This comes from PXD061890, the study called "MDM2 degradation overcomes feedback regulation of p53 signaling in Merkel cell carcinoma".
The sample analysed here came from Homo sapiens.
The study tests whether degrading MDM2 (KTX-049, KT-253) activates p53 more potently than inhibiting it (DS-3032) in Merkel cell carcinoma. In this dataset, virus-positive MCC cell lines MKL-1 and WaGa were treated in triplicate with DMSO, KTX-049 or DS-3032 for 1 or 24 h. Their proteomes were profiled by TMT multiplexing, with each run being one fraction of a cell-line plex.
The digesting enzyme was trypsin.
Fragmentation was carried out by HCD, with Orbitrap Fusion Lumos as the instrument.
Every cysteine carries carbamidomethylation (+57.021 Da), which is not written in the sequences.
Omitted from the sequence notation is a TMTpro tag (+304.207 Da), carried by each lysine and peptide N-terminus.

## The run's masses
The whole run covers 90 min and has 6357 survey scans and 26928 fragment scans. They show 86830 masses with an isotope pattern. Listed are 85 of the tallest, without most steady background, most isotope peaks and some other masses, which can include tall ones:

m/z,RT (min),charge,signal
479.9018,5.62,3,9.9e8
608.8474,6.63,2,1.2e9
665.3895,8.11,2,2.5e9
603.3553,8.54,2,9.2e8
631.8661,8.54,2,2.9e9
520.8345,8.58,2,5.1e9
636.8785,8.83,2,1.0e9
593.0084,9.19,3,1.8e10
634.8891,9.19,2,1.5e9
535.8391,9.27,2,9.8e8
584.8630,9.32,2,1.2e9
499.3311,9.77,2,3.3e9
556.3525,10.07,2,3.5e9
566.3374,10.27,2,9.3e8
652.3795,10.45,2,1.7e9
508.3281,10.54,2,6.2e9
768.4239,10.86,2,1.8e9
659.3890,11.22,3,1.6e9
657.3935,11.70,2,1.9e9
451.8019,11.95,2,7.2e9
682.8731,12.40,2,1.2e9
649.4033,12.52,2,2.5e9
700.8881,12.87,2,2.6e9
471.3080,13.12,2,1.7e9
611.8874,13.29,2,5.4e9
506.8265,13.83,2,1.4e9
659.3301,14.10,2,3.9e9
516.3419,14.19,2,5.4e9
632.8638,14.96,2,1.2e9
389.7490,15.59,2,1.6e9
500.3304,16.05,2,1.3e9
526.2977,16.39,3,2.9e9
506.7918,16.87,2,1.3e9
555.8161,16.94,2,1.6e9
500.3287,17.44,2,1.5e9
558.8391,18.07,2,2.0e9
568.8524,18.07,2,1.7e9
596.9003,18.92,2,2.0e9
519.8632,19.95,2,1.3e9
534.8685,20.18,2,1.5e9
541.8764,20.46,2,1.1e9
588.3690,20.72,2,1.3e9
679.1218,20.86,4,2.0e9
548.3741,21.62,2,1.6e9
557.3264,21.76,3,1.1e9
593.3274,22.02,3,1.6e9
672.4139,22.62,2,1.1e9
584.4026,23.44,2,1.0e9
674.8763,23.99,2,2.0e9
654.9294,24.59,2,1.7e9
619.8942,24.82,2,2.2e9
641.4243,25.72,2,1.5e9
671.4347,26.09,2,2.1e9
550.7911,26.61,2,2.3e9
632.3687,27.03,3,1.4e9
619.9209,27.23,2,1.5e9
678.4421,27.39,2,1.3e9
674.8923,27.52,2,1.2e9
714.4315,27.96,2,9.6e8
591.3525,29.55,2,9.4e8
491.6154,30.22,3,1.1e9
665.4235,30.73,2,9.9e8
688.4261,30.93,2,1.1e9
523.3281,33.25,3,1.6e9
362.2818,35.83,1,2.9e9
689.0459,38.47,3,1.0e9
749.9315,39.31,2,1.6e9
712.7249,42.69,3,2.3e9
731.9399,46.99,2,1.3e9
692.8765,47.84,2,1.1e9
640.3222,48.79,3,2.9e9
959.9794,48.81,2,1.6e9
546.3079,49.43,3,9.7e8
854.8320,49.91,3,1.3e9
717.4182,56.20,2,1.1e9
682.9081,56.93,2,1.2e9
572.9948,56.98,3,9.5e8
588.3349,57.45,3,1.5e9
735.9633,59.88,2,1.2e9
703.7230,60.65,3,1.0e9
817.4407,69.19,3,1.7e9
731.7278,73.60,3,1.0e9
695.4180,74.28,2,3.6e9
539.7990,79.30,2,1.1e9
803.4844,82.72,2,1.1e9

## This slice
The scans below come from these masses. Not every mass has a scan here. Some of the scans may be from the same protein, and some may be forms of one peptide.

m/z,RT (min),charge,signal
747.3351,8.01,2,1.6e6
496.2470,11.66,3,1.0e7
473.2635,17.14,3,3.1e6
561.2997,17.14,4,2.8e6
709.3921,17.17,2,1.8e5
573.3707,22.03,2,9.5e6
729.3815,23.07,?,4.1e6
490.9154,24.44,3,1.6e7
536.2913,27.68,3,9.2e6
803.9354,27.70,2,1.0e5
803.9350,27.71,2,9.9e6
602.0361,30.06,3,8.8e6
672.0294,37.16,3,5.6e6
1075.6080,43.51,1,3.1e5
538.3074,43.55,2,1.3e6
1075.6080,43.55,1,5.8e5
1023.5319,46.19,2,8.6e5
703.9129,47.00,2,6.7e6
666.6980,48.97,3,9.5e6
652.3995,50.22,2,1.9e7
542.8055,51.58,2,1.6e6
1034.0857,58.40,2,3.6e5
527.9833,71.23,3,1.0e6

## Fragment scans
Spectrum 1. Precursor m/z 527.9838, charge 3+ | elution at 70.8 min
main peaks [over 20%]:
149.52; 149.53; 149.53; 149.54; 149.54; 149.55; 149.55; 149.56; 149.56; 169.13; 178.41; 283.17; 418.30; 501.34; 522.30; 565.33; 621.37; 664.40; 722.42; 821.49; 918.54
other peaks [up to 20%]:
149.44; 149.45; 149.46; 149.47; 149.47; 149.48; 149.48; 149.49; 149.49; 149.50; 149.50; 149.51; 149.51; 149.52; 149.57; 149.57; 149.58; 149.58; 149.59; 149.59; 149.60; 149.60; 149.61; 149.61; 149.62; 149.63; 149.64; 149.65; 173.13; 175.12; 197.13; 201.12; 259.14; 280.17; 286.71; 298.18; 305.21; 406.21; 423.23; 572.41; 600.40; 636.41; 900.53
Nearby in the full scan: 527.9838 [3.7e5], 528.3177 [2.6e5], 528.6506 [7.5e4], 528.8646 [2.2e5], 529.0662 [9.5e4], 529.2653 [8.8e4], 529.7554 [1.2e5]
Hits: {"LM[Oxidation]VPVTVVFTR": "99%"}
Source protein: GPI-anchor transamidase component PIGS (PIGS, Q96S52)
Fragment assignments:
* 169.13 = int VP-CO
* 173.13 = int VT-CO
* 175.12 = y1
* 197.13 = int VP
* 201.12 = int VT
* 259.14 = y2-NH3
* 280.17 = int PVT-H2O
* 298.18 = int PVT
* 305.21 = whole tag
* 406.21 = y3-NH3
* 418.30 = b1
* 423.23 = y3
* 501.34 = b2-CH4SO
* 522.30 = y4
* 565.33 = b2
* 600.40 = b3-CH4SO
* 621.37 = y5
* 636.41 = a3
* 664.40 = b3
* 722.42 = y6
* 821.49 = y7
* 900.53 = y8-H2O
* 918.54 = y8

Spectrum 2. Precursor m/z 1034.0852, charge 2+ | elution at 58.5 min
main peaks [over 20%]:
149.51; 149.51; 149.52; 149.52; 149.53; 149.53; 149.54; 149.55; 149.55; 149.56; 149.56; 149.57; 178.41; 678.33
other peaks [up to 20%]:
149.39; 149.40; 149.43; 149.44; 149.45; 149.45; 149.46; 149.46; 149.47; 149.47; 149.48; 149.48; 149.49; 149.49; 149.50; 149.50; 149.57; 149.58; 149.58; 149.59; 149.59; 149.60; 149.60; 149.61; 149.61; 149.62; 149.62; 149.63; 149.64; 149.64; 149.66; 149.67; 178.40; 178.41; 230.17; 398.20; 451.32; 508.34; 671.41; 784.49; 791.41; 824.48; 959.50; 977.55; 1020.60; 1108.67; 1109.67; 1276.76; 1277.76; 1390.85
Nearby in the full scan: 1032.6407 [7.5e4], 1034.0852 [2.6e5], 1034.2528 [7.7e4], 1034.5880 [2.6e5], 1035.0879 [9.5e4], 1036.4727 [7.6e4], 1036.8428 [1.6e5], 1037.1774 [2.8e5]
Hits: {"EEDIPAPLNLYGK": "90%"}
Source protein: Methionine adenosyltransferase 2 subunit beta (MAT2B, Q9NZL9)
Fragment assignments:
* 451.32 = y1
* 508.34 = y2
* 671.41 = y3
* 678.33 = b3
* 784.49 = y4
* 791.41 = b4
* 959.50 = b6
* 1108.67 = y7
* 1109.67 = y7 M+1
* 1276.76 = y9

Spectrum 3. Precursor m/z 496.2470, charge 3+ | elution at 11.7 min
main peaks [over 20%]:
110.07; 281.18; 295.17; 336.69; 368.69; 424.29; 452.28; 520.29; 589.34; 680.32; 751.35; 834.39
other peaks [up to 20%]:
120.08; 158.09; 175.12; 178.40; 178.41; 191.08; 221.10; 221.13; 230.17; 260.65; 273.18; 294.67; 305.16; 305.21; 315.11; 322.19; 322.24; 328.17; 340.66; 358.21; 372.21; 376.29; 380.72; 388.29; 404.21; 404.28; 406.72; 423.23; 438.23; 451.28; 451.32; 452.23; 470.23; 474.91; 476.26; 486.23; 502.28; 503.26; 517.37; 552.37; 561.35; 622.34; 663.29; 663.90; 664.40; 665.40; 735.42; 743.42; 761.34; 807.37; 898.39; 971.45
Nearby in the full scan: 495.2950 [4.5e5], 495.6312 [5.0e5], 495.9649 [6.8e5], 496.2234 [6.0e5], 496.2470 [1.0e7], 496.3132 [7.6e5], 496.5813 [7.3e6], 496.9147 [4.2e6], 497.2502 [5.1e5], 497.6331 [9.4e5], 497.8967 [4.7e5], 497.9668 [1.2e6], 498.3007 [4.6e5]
Hits: {"FHM[Oxidation]ACPTFR": "99%"}
Source protein: F-box only protein 3 (FBXO3, Q9UK99)
Fragment assignments:
* 110.07 = imm. H
* 120.08 = imm. F
* 158.09 = y1-NH3
* 175.12 = y1
* 260.65 = y4^2+
* 295.17 = b2^2+
* 305.16 = y2-NH3
* 305.21 = whole tag
* 322.19 = y2
* 340.66 = y5^2+
* 368.69 = b3^2+
* 404.21 = b4^2+
* 423.23 = y3
* 424.29 = a1
* 452.28 = b1
* 474.91 = prec-CH4SO^3+
* 502.28 = y4-H2O
* 503.26 = y4-NH3
* 520.29 = y4
* 561.35 = a2
* 589.34 = b2
* 663.29 = y5-NH3
* 680.32 = y5
* 743.42 = b4-CH4SO
* 751.35 = y6
* 834.39 = y7-CH4SO
* 898.39 = y7
* 971.45 = y8-CH4SO

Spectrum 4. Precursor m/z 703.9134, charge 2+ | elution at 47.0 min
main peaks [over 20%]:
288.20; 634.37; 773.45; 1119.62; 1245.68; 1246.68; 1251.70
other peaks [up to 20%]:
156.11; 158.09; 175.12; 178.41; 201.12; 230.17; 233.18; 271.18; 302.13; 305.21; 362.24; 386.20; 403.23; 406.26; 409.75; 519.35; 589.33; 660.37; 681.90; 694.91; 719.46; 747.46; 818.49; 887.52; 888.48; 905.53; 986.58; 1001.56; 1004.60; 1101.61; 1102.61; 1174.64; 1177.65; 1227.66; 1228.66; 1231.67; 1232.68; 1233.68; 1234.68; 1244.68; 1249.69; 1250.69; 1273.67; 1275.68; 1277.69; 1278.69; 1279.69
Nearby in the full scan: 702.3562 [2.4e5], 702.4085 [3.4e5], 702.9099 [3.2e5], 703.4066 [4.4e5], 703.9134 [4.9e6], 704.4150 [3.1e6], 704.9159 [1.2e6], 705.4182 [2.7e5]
Hits: {"TLDLASVDLR": "99%"}
Source protein: Cerebral dopamine neurotrophic factor (CDNF, Q49AH0)
Fragment assignments:
* 158.09 = y1-NH3
* 175.12 = y1
* 271.18 = y2-NH3
* 288.20 = y2
* 302.13 = int SVD
* 305.21 = whole tag
* 386.20 = y3-NH3
* 403.23 = y3
* 406.26 = b1
* 519.35 = b2
* 589.33 = y5
* 634.37 = b3
* 660.37 = y6
* 694.91 = prec-H2O^2+
* 719.46 = a4
* 747.46 = b4
* 773.45 = y7
* 818.49 = b5
* 887.52 = b6-H2O
* 888.48 = y8
* 905.53 = b6
* 986.58 = b7-H2O
* 1001.56 = y9
* 1004.60 = b7
* 1101.61 = b8-H2O
* 1119.62 = b8

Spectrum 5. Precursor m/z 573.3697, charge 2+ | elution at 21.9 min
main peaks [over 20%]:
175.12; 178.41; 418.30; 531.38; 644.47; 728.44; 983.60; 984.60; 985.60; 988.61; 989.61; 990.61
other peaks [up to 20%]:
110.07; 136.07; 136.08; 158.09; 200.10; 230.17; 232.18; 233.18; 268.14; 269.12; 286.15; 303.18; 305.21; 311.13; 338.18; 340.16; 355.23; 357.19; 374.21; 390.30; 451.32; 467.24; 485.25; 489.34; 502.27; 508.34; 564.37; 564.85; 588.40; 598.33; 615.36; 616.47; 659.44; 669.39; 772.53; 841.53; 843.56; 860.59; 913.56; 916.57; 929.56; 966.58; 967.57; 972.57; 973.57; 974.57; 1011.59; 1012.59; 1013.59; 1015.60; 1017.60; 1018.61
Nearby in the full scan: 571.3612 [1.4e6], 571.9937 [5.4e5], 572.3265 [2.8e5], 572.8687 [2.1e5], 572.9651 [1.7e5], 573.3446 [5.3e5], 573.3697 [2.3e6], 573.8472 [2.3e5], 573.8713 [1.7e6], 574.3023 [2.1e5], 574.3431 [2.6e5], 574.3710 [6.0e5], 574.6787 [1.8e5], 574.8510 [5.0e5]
Hits: {"ILLQAQR": "50%", "ILIQAQR": "50%"}
Leucine and isoleucine cannot be told apart here.
Source protein: Signal transducer and activator of transcription 2 (STAT2, P52630) (or a close relative)
Fragment assignments, taking the likeliest candidate:
* 158.09 = y1-NH3
* 175.12 = y1
* 286.15 = y2-NH3
* 303.18 = y2
* 305.21 = whole tag
* 355.23 = int LLQ
* 357.19 = y3-NH3
* 374.21 = y3
* 390.30 = a1
* 418.30 = b1
* 485.25 = y4-NH3
* 502.27 = y4
* 531.38 = b2
* 564.37 = prec-H2O^2+
* 564.85 = prec-NH3^2+
* 598.33 = y5-NH3
* 615.36 = y5
* 616.47 = a3
* 644.47 = b3
* 728.44 = y6
* 772.53 = b4
* 843.56 = b5

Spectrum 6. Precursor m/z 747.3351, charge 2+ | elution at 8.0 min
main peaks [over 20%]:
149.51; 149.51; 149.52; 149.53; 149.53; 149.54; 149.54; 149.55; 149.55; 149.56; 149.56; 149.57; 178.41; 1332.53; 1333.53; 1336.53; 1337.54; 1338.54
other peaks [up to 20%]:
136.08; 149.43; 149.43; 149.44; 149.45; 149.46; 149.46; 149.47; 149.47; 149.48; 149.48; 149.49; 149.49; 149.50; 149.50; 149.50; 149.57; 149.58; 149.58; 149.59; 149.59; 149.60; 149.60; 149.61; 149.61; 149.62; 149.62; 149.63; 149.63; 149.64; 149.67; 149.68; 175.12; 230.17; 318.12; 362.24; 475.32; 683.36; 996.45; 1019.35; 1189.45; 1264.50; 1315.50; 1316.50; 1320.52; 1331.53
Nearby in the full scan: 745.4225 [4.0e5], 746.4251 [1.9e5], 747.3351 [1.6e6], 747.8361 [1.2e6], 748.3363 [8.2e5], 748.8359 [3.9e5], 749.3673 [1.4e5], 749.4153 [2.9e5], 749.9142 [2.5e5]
Hits: {"GICNCSYCR": "90%"}
Source protein: Cell division cycle-associated 7-like protein (CDCA7L, Q96GN5)
Fragment assignments:
* 136.08 = imm. Y
* 175.12 = y1
* 318.12 = y2-NH3
* 362.24 = b1
* 475.32 = b2
* 996.45 = b6
* 1019.35 = y7

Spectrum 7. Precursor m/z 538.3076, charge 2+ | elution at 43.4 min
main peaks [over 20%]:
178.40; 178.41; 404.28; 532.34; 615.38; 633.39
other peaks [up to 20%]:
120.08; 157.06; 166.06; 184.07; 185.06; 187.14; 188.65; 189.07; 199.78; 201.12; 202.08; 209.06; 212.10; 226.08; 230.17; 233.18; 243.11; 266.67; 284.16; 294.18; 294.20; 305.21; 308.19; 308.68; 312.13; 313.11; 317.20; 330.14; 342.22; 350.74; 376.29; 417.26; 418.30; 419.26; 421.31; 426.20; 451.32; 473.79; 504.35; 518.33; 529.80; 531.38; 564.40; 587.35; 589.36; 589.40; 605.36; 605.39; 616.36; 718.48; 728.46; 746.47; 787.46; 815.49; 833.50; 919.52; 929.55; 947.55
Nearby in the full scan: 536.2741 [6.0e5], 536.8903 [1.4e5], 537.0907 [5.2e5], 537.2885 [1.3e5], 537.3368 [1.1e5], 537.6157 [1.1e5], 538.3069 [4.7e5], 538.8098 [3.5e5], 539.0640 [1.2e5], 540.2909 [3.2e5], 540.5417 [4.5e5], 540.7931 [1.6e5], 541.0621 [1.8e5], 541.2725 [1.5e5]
Hits: {"LSQLSSH": "85%", "none of these": "15%"}
Source protein: F-box only protein 3 (FBXO3, Q9UK99)
Fragment assignments:
* 243.11 = y2
* 305.21 = whole tag
* 312.13 = y3-H2O
* 330.14 = y3
* 418.30 = b1
* 529.80 = prec-NH3^2+
* 605.39 = a3
* 615.38 = b3-H2O
* 616.36 = b3-NH3
* 633.39 = b3
* 718.48 = a4
* 728.46 = b4-H2O
* 746.47 = b4
* 815.49 = b5-H2O
* 833.50 = b5

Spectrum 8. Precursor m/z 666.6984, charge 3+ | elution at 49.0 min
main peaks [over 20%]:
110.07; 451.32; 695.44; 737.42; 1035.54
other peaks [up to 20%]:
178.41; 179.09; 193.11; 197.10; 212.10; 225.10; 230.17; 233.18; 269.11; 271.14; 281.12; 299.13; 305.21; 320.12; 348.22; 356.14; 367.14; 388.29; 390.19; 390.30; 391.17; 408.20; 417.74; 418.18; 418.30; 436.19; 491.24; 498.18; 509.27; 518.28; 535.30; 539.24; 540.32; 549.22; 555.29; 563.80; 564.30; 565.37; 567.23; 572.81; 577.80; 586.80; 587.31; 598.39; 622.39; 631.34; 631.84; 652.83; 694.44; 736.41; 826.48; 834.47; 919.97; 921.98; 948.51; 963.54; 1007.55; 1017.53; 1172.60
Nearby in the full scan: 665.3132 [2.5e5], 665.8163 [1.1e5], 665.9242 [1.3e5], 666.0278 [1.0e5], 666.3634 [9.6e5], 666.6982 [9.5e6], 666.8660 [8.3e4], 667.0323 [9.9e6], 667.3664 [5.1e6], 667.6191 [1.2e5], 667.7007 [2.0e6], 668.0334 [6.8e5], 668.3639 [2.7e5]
Hits: {"IFGDPNSHMPFK": "99%"}
Source protein: Telomeric repeat-binding factor 1 (TERF1, P54274)
Fragment assignments:
* 110.07 = imm. H
* 197.10 = int SH-CO
* 212.10 = int PN
* 225.10 = int SH
* 269.11 = int HM
* 281.12 = int PNS-H2O
* 299.13 = int PNS
* 305.21 = whole tag
* 320.12 = int FGD
* 348.22 = y3^2+
* 356.14 = int SHM
* 390.30 = a1
* 418.30 = b1
* 436.19 = int PNSH
* 451.32 = y1
* 565.37 = b2
* 567.23 = int PNSHM
* 577.80 = b8-H2O^2+
* 586.80 = b8^2+
* 587.31 = b8^2+ M+1
* 598.39 = y2
* 622.39 = b3
* 631.34 = y8^2+
* 631.84 = y8^2+ M+1
* 695.44 = y3
* 737.42 = b4
* 826.48 = y4
* 834.47 = b5
* 948.51 = b6
* 963.54 = y5
* 1007.55 = a7
* 1017.53 = b7-H2O
* 1035.54 = b7
* 1172.60 = b8

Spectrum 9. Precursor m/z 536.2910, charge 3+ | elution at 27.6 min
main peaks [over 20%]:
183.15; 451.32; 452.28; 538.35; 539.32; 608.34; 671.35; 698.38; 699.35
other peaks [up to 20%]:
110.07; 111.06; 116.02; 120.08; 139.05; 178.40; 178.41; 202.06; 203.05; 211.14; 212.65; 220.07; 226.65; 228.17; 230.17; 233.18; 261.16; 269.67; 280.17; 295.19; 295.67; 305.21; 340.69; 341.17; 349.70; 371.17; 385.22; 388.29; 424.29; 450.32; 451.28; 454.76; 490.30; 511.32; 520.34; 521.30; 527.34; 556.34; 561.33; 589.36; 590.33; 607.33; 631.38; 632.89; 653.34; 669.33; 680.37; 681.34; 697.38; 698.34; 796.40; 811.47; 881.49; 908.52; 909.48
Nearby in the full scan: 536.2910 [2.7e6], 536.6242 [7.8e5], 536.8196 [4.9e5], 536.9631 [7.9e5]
Hits: {"FSCPLCSK": "99%"}
Source protein: Krueppel-like factor 16 (KLF16, Q9BXK1)
Fragment assignments:
* 120.08 = imm. F
* 183.15 = int PL-CO
* 211.14 = int PL
* 305.21 = whole tag
* 340.69 = y3-H2O^2+
* 349.70 = y3^2+
* 371.17 = int CPL
* 424.29 = a1
* 451.32 = y1
* 452.28 = b1
* 454.76 = y5^2+
* 511.32 = a2
* 520.34 = y2-H2O
* 521.30 = b2-H2O
* 538.35 = y2
* 539.32 = b2
* 671.35 = a3
* 680.37 = y3-H2O
* 681.34 = b3-H2O
* 698.38 = y3
* 699.35 = b3
* 796.40 = b4
* 811.47 = y4
* 881.49 = a5
* 908.52 = y5
* 909.48 = b5

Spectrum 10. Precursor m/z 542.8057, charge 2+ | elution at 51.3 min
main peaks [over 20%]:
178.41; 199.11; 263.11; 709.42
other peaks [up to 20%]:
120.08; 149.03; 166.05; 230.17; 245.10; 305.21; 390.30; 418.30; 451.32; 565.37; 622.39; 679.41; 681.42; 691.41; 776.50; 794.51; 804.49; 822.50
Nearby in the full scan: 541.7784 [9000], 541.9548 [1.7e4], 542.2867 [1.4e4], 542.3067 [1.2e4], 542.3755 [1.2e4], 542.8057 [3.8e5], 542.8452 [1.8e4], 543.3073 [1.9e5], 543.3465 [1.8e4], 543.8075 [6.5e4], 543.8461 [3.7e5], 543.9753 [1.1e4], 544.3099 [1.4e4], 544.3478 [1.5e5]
Hits: {"IFGSIPM[Oxidation]": "99%"}
Source protein: Zinc finger CCHC domain-containing protein 8 (ZCCHC8, Q6NZY4)
Fragment assignments:
* 120.08 = imm. F
* 166.05 = y1
* 199.11 = y2-CH4SO
* 245.10 = y2-H2O
* 263.11 = y2
* 305.21 = whole tag
* 390.30 = a1
* 418.30 = b1
* 565.37 = b2
* 622.39 = b3
* 681.42 = a4
* 691.41 = b4-H2O
* 709.42 = b4
* 794.51 = a5
* 804.49 = b5-H2O
* 822.50 = b5

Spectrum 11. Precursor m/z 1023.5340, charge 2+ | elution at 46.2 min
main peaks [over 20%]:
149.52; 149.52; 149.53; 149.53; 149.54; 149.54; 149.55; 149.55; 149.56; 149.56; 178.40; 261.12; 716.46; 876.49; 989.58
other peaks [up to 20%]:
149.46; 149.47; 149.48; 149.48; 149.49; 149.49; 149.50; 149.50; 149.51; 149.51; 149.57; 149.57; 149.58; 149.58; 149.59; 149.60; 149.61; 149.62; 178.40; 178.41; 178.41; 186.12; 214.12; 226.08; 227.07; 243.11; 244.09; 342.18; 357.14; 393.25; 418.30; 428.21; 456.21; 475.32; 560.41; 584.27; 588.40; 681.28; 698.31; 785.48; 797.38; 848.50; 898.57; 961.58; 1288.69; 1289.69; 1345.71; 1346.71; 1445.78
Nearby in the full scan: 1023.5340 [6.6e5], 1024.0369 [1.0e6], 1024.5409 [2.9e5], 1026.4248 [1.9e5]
Hits: {"LGLQCLPSDGVQNVNQ": "99%"}
Source protein: Reduced folate transporter (SLC19A1, P41440)
Fragment assignments:
* 243.11 = y2-H2O
* 244.09 = y2-NH3
* 261.12 = y2
* 342.18 = y3-H2O
* 357.14 = int PSDG
* 418.30 = b1
* 456.21 = int PSDGV
* 475.32 = b2
* 560.41 = a3
* 584.27 = int PSDGVQ
* 588.40 = b3
* 716.46 = b4
* 848.50 = a5
* 876.49 = b5
* 961.58 = a6
* 989.58 = b6
* 1288.69 = b9
* 1345.71 = b10
* 1346.71 = b10 M+1

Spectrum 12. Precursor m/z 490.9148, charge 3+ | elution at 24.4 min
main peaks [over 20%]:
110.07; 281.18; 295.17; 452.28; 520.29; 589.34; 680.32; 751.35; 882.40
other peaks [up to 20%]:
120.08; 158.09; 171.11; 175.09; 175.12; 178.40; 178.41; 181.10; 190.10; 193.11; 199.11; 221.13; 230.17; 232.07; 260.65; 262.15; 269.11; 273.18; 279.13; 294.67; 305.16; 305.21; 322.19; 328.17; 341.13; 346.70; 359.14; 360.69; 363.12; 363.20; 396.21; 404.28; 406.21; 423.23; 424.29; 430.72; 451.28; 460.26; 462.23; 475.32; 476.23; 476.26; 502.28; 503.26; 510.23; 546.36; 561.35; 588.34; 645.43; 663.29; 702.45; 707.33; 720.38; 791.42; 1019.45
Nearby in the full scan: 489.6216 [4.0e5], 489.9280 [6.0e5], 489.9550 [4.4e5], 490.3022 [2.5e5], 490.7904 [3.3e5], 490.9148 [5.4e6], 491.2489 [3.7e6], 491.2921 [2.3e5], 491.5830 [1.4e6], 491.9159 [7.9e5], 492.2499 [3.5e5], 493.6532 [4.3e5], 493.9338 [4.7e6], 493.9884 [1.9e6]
Against scan 3, this peptide measures about 16.00 Da lighter. Recurring here: scan 3's b2^2+, y1, y2, y3, y4, y4^2+, y5 and y6. Moved by the same mass, divided by the ion's charge: scan 3's b3^2+ to 360.69, b4^2+ to 396.21, y7 to 882.40.
Hits: {"FHMACPTFR": "99%"}
Source protein: F-box only protein 3 (FBXO3, Q9UK99)
Fragment assignments:
* 110.07 = imm. H
* 120.08 = imm. F
* 158.09 = y1-NH3
* 171.11 = int PT-CO
* 175.12 = y1
* 181.10 = int PT-H2O
* 199.11 = int PT
* 232.07 = int AC
* 260.65 = y4^2+
* 269.11 = int HM
* 295.17 = b2^2+
* 305.16 = y2-NH3
* 305.21 = whole tag
* 322.19 = y2
* 341.13 = int CPT-H2O
* 359.14 = int CPT
* 360.69 = b3^2+
* 363.12 = int MAC
* 396.21 = b4^2+
* 406.21 = y3-NH3
* 423.23 = y3
* 424.29 = a1
* 452.28 = b1
* 476.23 = b5^2+
* 502.28 = y4-H2O
* 503.26 = y4-NH3
* 510.23 = y8^2+
* 520.29 = y4
* 561.35 = a2
* 589.34 = b2
* 663.29 = y5-NH3
* 680.32 = y5
* 720.38 = b3
* 751.35 = y6
* 791.42 = b4
* 882.40 = y7
* 1019.45 = y8

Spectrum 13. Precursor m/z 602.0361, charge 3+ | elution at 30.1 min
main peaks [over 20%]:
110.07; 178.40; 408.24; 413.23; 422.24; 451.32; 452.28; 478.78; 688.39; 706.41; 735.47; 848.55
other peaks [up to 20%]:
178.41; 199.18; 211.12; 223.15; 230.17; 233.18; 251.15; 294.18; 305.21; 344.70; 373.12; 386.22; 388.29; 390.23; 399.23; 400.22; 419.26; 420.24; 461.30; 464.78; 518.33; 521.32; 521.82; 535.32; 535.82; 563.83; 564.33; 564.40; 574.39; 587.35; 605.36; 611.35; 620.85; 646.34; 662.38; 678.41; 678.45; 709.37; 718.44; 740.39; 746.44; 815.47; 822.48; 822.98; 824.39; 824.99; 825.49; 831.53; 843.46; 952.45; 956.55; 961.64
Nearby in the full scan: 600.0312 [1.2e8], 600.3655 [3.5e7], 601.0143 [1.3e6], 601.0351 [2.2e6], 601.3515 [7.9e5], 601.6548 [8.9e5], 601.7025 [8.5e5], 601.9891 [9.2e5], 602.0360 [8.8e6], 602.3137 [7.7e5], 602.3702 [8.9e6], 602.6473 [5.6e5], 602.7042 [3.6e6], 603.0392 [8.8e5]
Hits: {"NVSTHLIGNIK": "99%"}
Source protein: KICSTOR complex protein ITFG2 (ITFG2, Q969R8)
Fragment assignments:
* 110.07 = imm. H
* 223.15 = int HL-CO
* 251.15 = int HL
* 305.21 = whole tag
* 413.23 = b5-H2O^2+
* 419.26 = b1
* 422.24 = b5^2+
* 451.32 = y1
* 478.78 = b6^2+
* 518.33 = b2
* 535.32 = b7^2+
* 535.82 = b7^2+ M+1
* 563.83 = b8^2+
* 564.33 = b8^2+ M+1
* 564.40 = y2
* 587.35 = b3-H2O
* 605.36 = b3
* 620.85 = b9^2+
* 678.41 = a4
* 678.45 = y3
* 688.39 = b4-H2O
* 706.41 = b4
* 718.44 = y4-NH3
* 735.47 = y4
* 815.47 = a5
* 831.53 = y5-NH3
* 843.46 = b5
* 848.55 = y5
* 956.55 = b6
* 961.64 = y6

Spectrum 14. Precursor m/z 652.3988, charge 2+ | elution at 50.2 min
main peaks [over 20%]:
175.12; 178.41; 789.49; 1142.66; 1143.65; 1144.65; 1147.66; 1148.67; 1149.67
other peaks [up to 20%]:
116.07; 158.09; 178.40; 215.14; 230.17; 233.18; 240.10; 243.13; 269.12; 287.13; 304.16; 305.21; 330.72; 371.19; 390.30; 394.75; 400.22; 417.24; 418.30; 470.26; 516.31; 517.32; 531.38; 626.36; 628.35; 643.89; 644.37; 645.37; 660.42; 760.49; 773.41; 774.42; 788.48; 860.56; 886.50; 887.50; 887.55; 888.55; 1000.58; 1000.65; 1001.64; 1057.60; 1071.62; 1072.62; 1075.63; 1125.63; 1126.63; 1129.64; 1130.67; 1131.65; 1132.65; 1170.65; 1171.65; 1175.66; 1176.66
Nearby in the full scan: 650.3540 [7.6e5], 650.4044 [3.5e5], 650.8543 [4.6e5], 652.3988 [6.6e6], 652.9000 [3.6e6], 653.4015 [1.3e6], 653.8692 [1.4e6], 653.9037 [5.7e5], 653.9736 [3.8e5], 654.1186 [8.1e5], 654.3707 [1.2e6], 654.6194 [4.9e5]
Hits: {"IIEQVLER": "99%"}
Source protein: Vacuolar protein sorting-associated protein 33B (VPS33B, Q9H267)
Fragment assignments:
* 158.09 = y1-NH3
* 175.12 = y1
* 287.13 = y2-NH3
* 304.16 = y2
* 305.21 = whole tag
* 390.30 = a1
* 400.22 = y3-NH3
* 417.24 = y3
* 418.30 = b1
* 516.31 = y4
* 531.38 = b2
* 626.36 = y5-H2O
* 644.37 = y5
* 660.42 = b3
* 760.49 = a4
* 773.41 = y6
* 788.48 = b4
* 886.50 = y7
* 887.55 = b5

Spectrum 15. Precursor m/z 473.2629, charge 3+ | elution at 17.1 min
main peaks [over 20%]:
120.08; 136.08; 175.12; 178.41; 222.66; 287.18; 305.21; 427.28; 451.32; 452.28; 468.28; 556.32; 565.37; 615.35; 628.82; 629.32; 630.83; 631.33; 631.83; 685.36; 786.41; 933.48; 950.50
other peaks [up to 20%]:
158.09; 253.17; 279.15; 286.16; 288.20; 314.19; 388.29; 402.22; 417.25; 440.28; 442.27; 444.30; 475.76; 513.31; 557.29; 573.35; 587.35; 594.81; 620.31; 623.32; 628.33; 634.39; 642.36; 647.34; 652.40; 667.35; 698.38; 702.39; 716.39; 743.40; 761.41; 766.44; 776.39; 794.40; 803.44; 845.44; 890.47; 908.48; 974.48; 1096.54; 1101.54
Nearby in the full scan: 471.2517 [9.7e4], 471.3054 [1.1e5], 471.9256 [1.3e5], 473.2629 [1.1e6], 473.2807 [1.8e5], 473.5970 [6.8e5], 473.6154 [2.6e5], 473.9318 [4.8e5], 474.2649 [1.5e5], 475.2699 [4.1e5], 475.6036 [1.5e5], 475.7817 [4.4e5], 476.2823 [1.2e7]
Hits: {"YFTEELRR": "99%"}
Source protein: Cell division cycle-associated 7-like protein (CDCA7L, Q96GN5)
Fragment assignments:
* 120.08 = imm. F
* 136.08 = imm. Y
* 158.09 = y1-NH3
* 175.12 = y1
* 222.66 = y3^2+
* 287.18 = y4^2+
* 305.21 = whole tag
* 314.19 = y2-NH3
* 402.22 = y6^2+
* 427.28 = y3-NH3
* 440.28 = a1
* 444.30 = y3
* 468.28 = b1
* 475.76 = y7^2+
* 556.32 = y4-NH3
* 573.35 = y4
* 587.35 = a2
* 615.35 = b2
* 685.36 = y5-NH3
* 698.38 = b3-H2O
* 702.39 = y5
* 716.39 = b3
* 786.41 = y6-NH3
* 803.44 = y6
* 845.44 = b4
* 933.48 = y7-NH3
* 950.50 = y7
* 974.48 = b5

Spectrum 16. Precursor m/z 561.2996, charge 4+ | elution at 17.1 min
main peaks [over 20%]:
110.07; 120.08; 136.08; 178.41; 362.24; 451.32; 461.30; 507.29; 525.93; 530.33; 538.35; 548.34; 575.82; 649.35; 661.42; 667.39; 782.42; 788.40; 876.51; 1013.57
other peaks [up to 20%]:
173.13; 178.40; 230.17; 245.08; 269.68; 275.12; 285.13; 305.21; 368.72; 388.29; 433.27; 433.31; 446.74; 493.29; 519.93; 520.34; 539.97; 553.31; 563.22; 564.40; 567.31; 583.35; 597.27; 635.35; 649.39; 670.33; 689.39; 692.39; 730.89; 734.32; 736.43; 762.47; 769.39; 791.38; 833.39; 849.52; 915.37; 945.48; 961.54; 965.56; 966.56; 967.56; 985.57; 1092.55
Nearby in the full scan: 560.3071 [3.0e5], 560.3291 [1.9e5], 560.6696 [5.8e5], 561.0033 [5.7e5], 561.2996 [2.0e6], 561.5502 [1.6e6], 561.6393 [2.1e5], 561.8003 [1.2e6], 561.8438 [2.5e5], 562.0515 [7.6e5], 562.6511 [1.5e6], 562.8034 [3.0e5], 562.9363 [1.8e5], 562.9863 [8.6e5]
Hits: {"GVSLTNHHFYDESK": "99%"}
Source protein: Glucosidase 2 subunit beta (PRKCSH, P14314)
Fragment assignments:
* 110.07 = imm. H
* 120.08 = imm. F
* 136.08 = imm. Y
* 245.08 = int DE
* 269.68 = y2^2+
* 275.12 = int HH
* 285.13 = int HF
* 305.21 = whole tag
* 362.24 = b1
* 433.31 = a2
* 451.32 = y1
* 461.30 = b2
* 507.29 = b7^2+
* 520.34 = a3
* 525.93 = b11^3+
* 530.33 = b3-H2O
* 538.35 = y2
* 548.34 = b3
* 563.22 = int HFYD
* 567.31 = b8-NH3^2+
* 575.82 = b8^2+
* 649.35 = b9^2+
* 649.39 = y3-H2O
* 661.42 = b4
* 667.39 = y3
* 730.89 = b10^2+
* 762.47 = b5
* 782.42 = y4
* 788.40 = b11^2+
* 791.38 = y10^2+
* 876.51 = b6
* 945.48 = y5
* 985.57 = a7
* 1013.57 = b7
* 1092.55 = y6

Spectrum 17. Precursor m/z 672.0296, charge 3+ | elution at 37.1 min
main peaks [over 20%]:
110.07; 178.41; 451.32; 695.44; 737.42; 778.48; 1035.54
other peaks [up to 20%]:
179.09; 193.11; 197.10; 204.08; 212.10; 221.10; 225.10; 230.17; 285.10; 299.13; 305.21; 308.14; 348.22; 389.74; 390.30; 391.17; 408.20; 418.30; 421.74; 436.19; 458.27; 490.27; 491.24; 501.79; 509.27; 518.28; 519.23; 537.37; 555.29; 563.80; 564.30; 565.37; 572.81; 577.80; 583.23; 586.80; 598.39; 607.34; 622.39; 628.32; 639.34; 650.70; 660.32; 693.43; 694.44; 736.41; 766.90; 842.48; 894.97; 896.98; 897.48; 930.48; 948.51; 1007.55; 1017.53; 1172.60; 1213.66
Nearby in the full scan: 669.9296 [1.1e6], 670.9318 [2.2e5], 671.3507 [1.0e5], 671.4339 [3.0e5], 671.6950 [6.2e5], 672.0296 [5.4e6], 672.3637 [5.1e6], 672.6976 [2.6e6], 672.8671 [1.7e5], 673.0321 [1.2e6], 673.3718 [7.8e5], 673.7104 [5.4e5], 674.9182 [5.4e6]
Relative to scan 8, the neutral mass is about 15.99 Da heavier. The peaks in common include that scan's b6, b7, b8, b8^2+, y1, y2, y3 and y3^2+. Moved by the same mass, divided by the ion's charge: that scan's y4 to 842.48, y8^2+ to 639.34.
Hits: {"IFGDPNSHM[Oxidation]PFK": "99%"}
Source protein: Telomeric repeat-binding factor 1 (TERF1, P54274)
Fragment assignments:
* 110.07 = imm. H
* 197.10 = int SH-CO
* 212.10 = int PN
* 225.10 = int SH
* 285.10 = int HM[Oxidation]
* 299.13 = int PNS
* 305.21 = whole tag
* 348.22 = y3^2+
* 389.74 = y4-CH4SO^2+
* 390.30 = a1
* 418.30 = b1
* 421.74 = y4^2+
* 436.19 = int PNSH
* 451.32 = y1
* 458.27 = y5-CH4SO^2+
* 490.27 = y5^2+
* 537.37 = a2
* 565.37 = b2
* 577.80 = b8-H2O^2+
* 583.23 = int PNSHM[Oxidation]
* 586.80 = b8^2+
* 598.39 = y2
* 607.34 = y8-CH4SO^2+
* 622.39 = b3
* 639.34 = y8^2+
* 650.70 = prec-CH4SO^3+
* 660.32 = b9^2+
* 695.44 = y3
* 737.42 = b4
* 778.48 = y4-CH4SO
* 842.48 = y4
* 948.51 = b6
* 1007.55 = a7
* 1017.53 = b7-H2O
* 1035.54 = b7
* 1172.60 = b8
* 1213.66 = y8-CH4SO

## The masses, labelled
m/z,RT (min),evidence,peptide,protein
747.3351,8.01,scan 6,GICNCSYCR,CDCA7L
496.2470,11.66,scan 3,FHM[Oxidation]ACPTFR,FBXO3
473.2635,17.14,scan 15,YFTEELRR,CDCA7L
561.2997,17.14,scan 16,GVSLTNHHFYDESK,PRKCSH
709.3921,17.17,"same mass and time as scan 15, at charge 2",YFTEELRR,CDCA7L
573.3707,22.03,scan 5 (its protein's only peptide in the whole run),ILLQAQR (I or L uncertain),STAT2 (or a close relative) (rests on one peptide)
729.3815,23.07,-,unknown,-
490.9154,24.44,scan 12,FHMACPTFR,FBXO3
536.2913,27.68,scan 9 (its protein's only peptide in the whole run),FSCPLCSK,KLF16 (rests on one peptide)
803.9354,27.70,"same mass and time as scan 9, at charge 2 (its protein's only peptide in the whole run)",FSCPLCSK,KLF16 (rests on one peptide)
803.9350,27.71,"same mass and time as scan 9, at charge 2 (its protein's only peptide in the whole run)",FSCPLCSK,KLF16 (rests on one peptide)
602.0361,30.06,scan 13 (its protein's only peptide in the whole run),NVSTHLIGNIK,ITFG2 (rests on one peptide)
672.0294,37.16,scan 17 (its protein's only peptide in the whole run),IFGDPNSHM[Oxidation]PFK,TERF1 (rests on one peptide)
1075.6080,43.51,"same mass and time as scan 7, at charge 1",LSQLSSH,FBXO3
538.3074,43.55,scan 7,LSQLSSH,FBXO3
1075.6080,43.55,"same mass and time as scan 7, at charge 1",LSQLSSH,FBXO3
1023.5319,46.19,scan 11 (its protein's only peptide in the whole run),LGLQCLPSDGVQNVNQ,SLC19A1 (rests on one peptide)
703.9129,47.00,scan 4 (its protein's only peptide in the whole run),TLDLASVDLR,CDNF (rests on one peptide)
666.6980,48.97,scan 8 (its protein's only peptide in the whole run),IFGDPNSHMPFK,TERF1 (rests on one peptide)
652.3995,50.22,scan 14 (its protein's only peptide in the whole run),IIEQVLER,VPS33B (rests on one peptide)
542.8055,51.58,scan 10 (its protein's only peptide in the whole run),IFGSIPM[Oxidation],ZCCHC8 (rests on one peptide)
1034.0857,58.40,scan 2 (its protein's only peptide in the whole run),EEDIPAPLNLYGK,MAT2B (rests on one peptide)
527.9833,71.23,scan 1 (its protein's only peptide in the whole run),LM[Oxidation]VPVTVVFTR,PIGS (rests on one peptide)

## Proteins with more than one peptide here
- Scans 3, 7 and 12: 2 peptides of F-box only protein 3 (FBXO3, Q9UK99). These scans cover residues 43-49 and 399-407 of its 471 residues.
- Scans 6 and 15: 2 peptides of Cell division cycle-associated 7-like protein (CDCA7L, Q96GN5). These scans cover residues 64-71 and 408-416 of its 454 residues.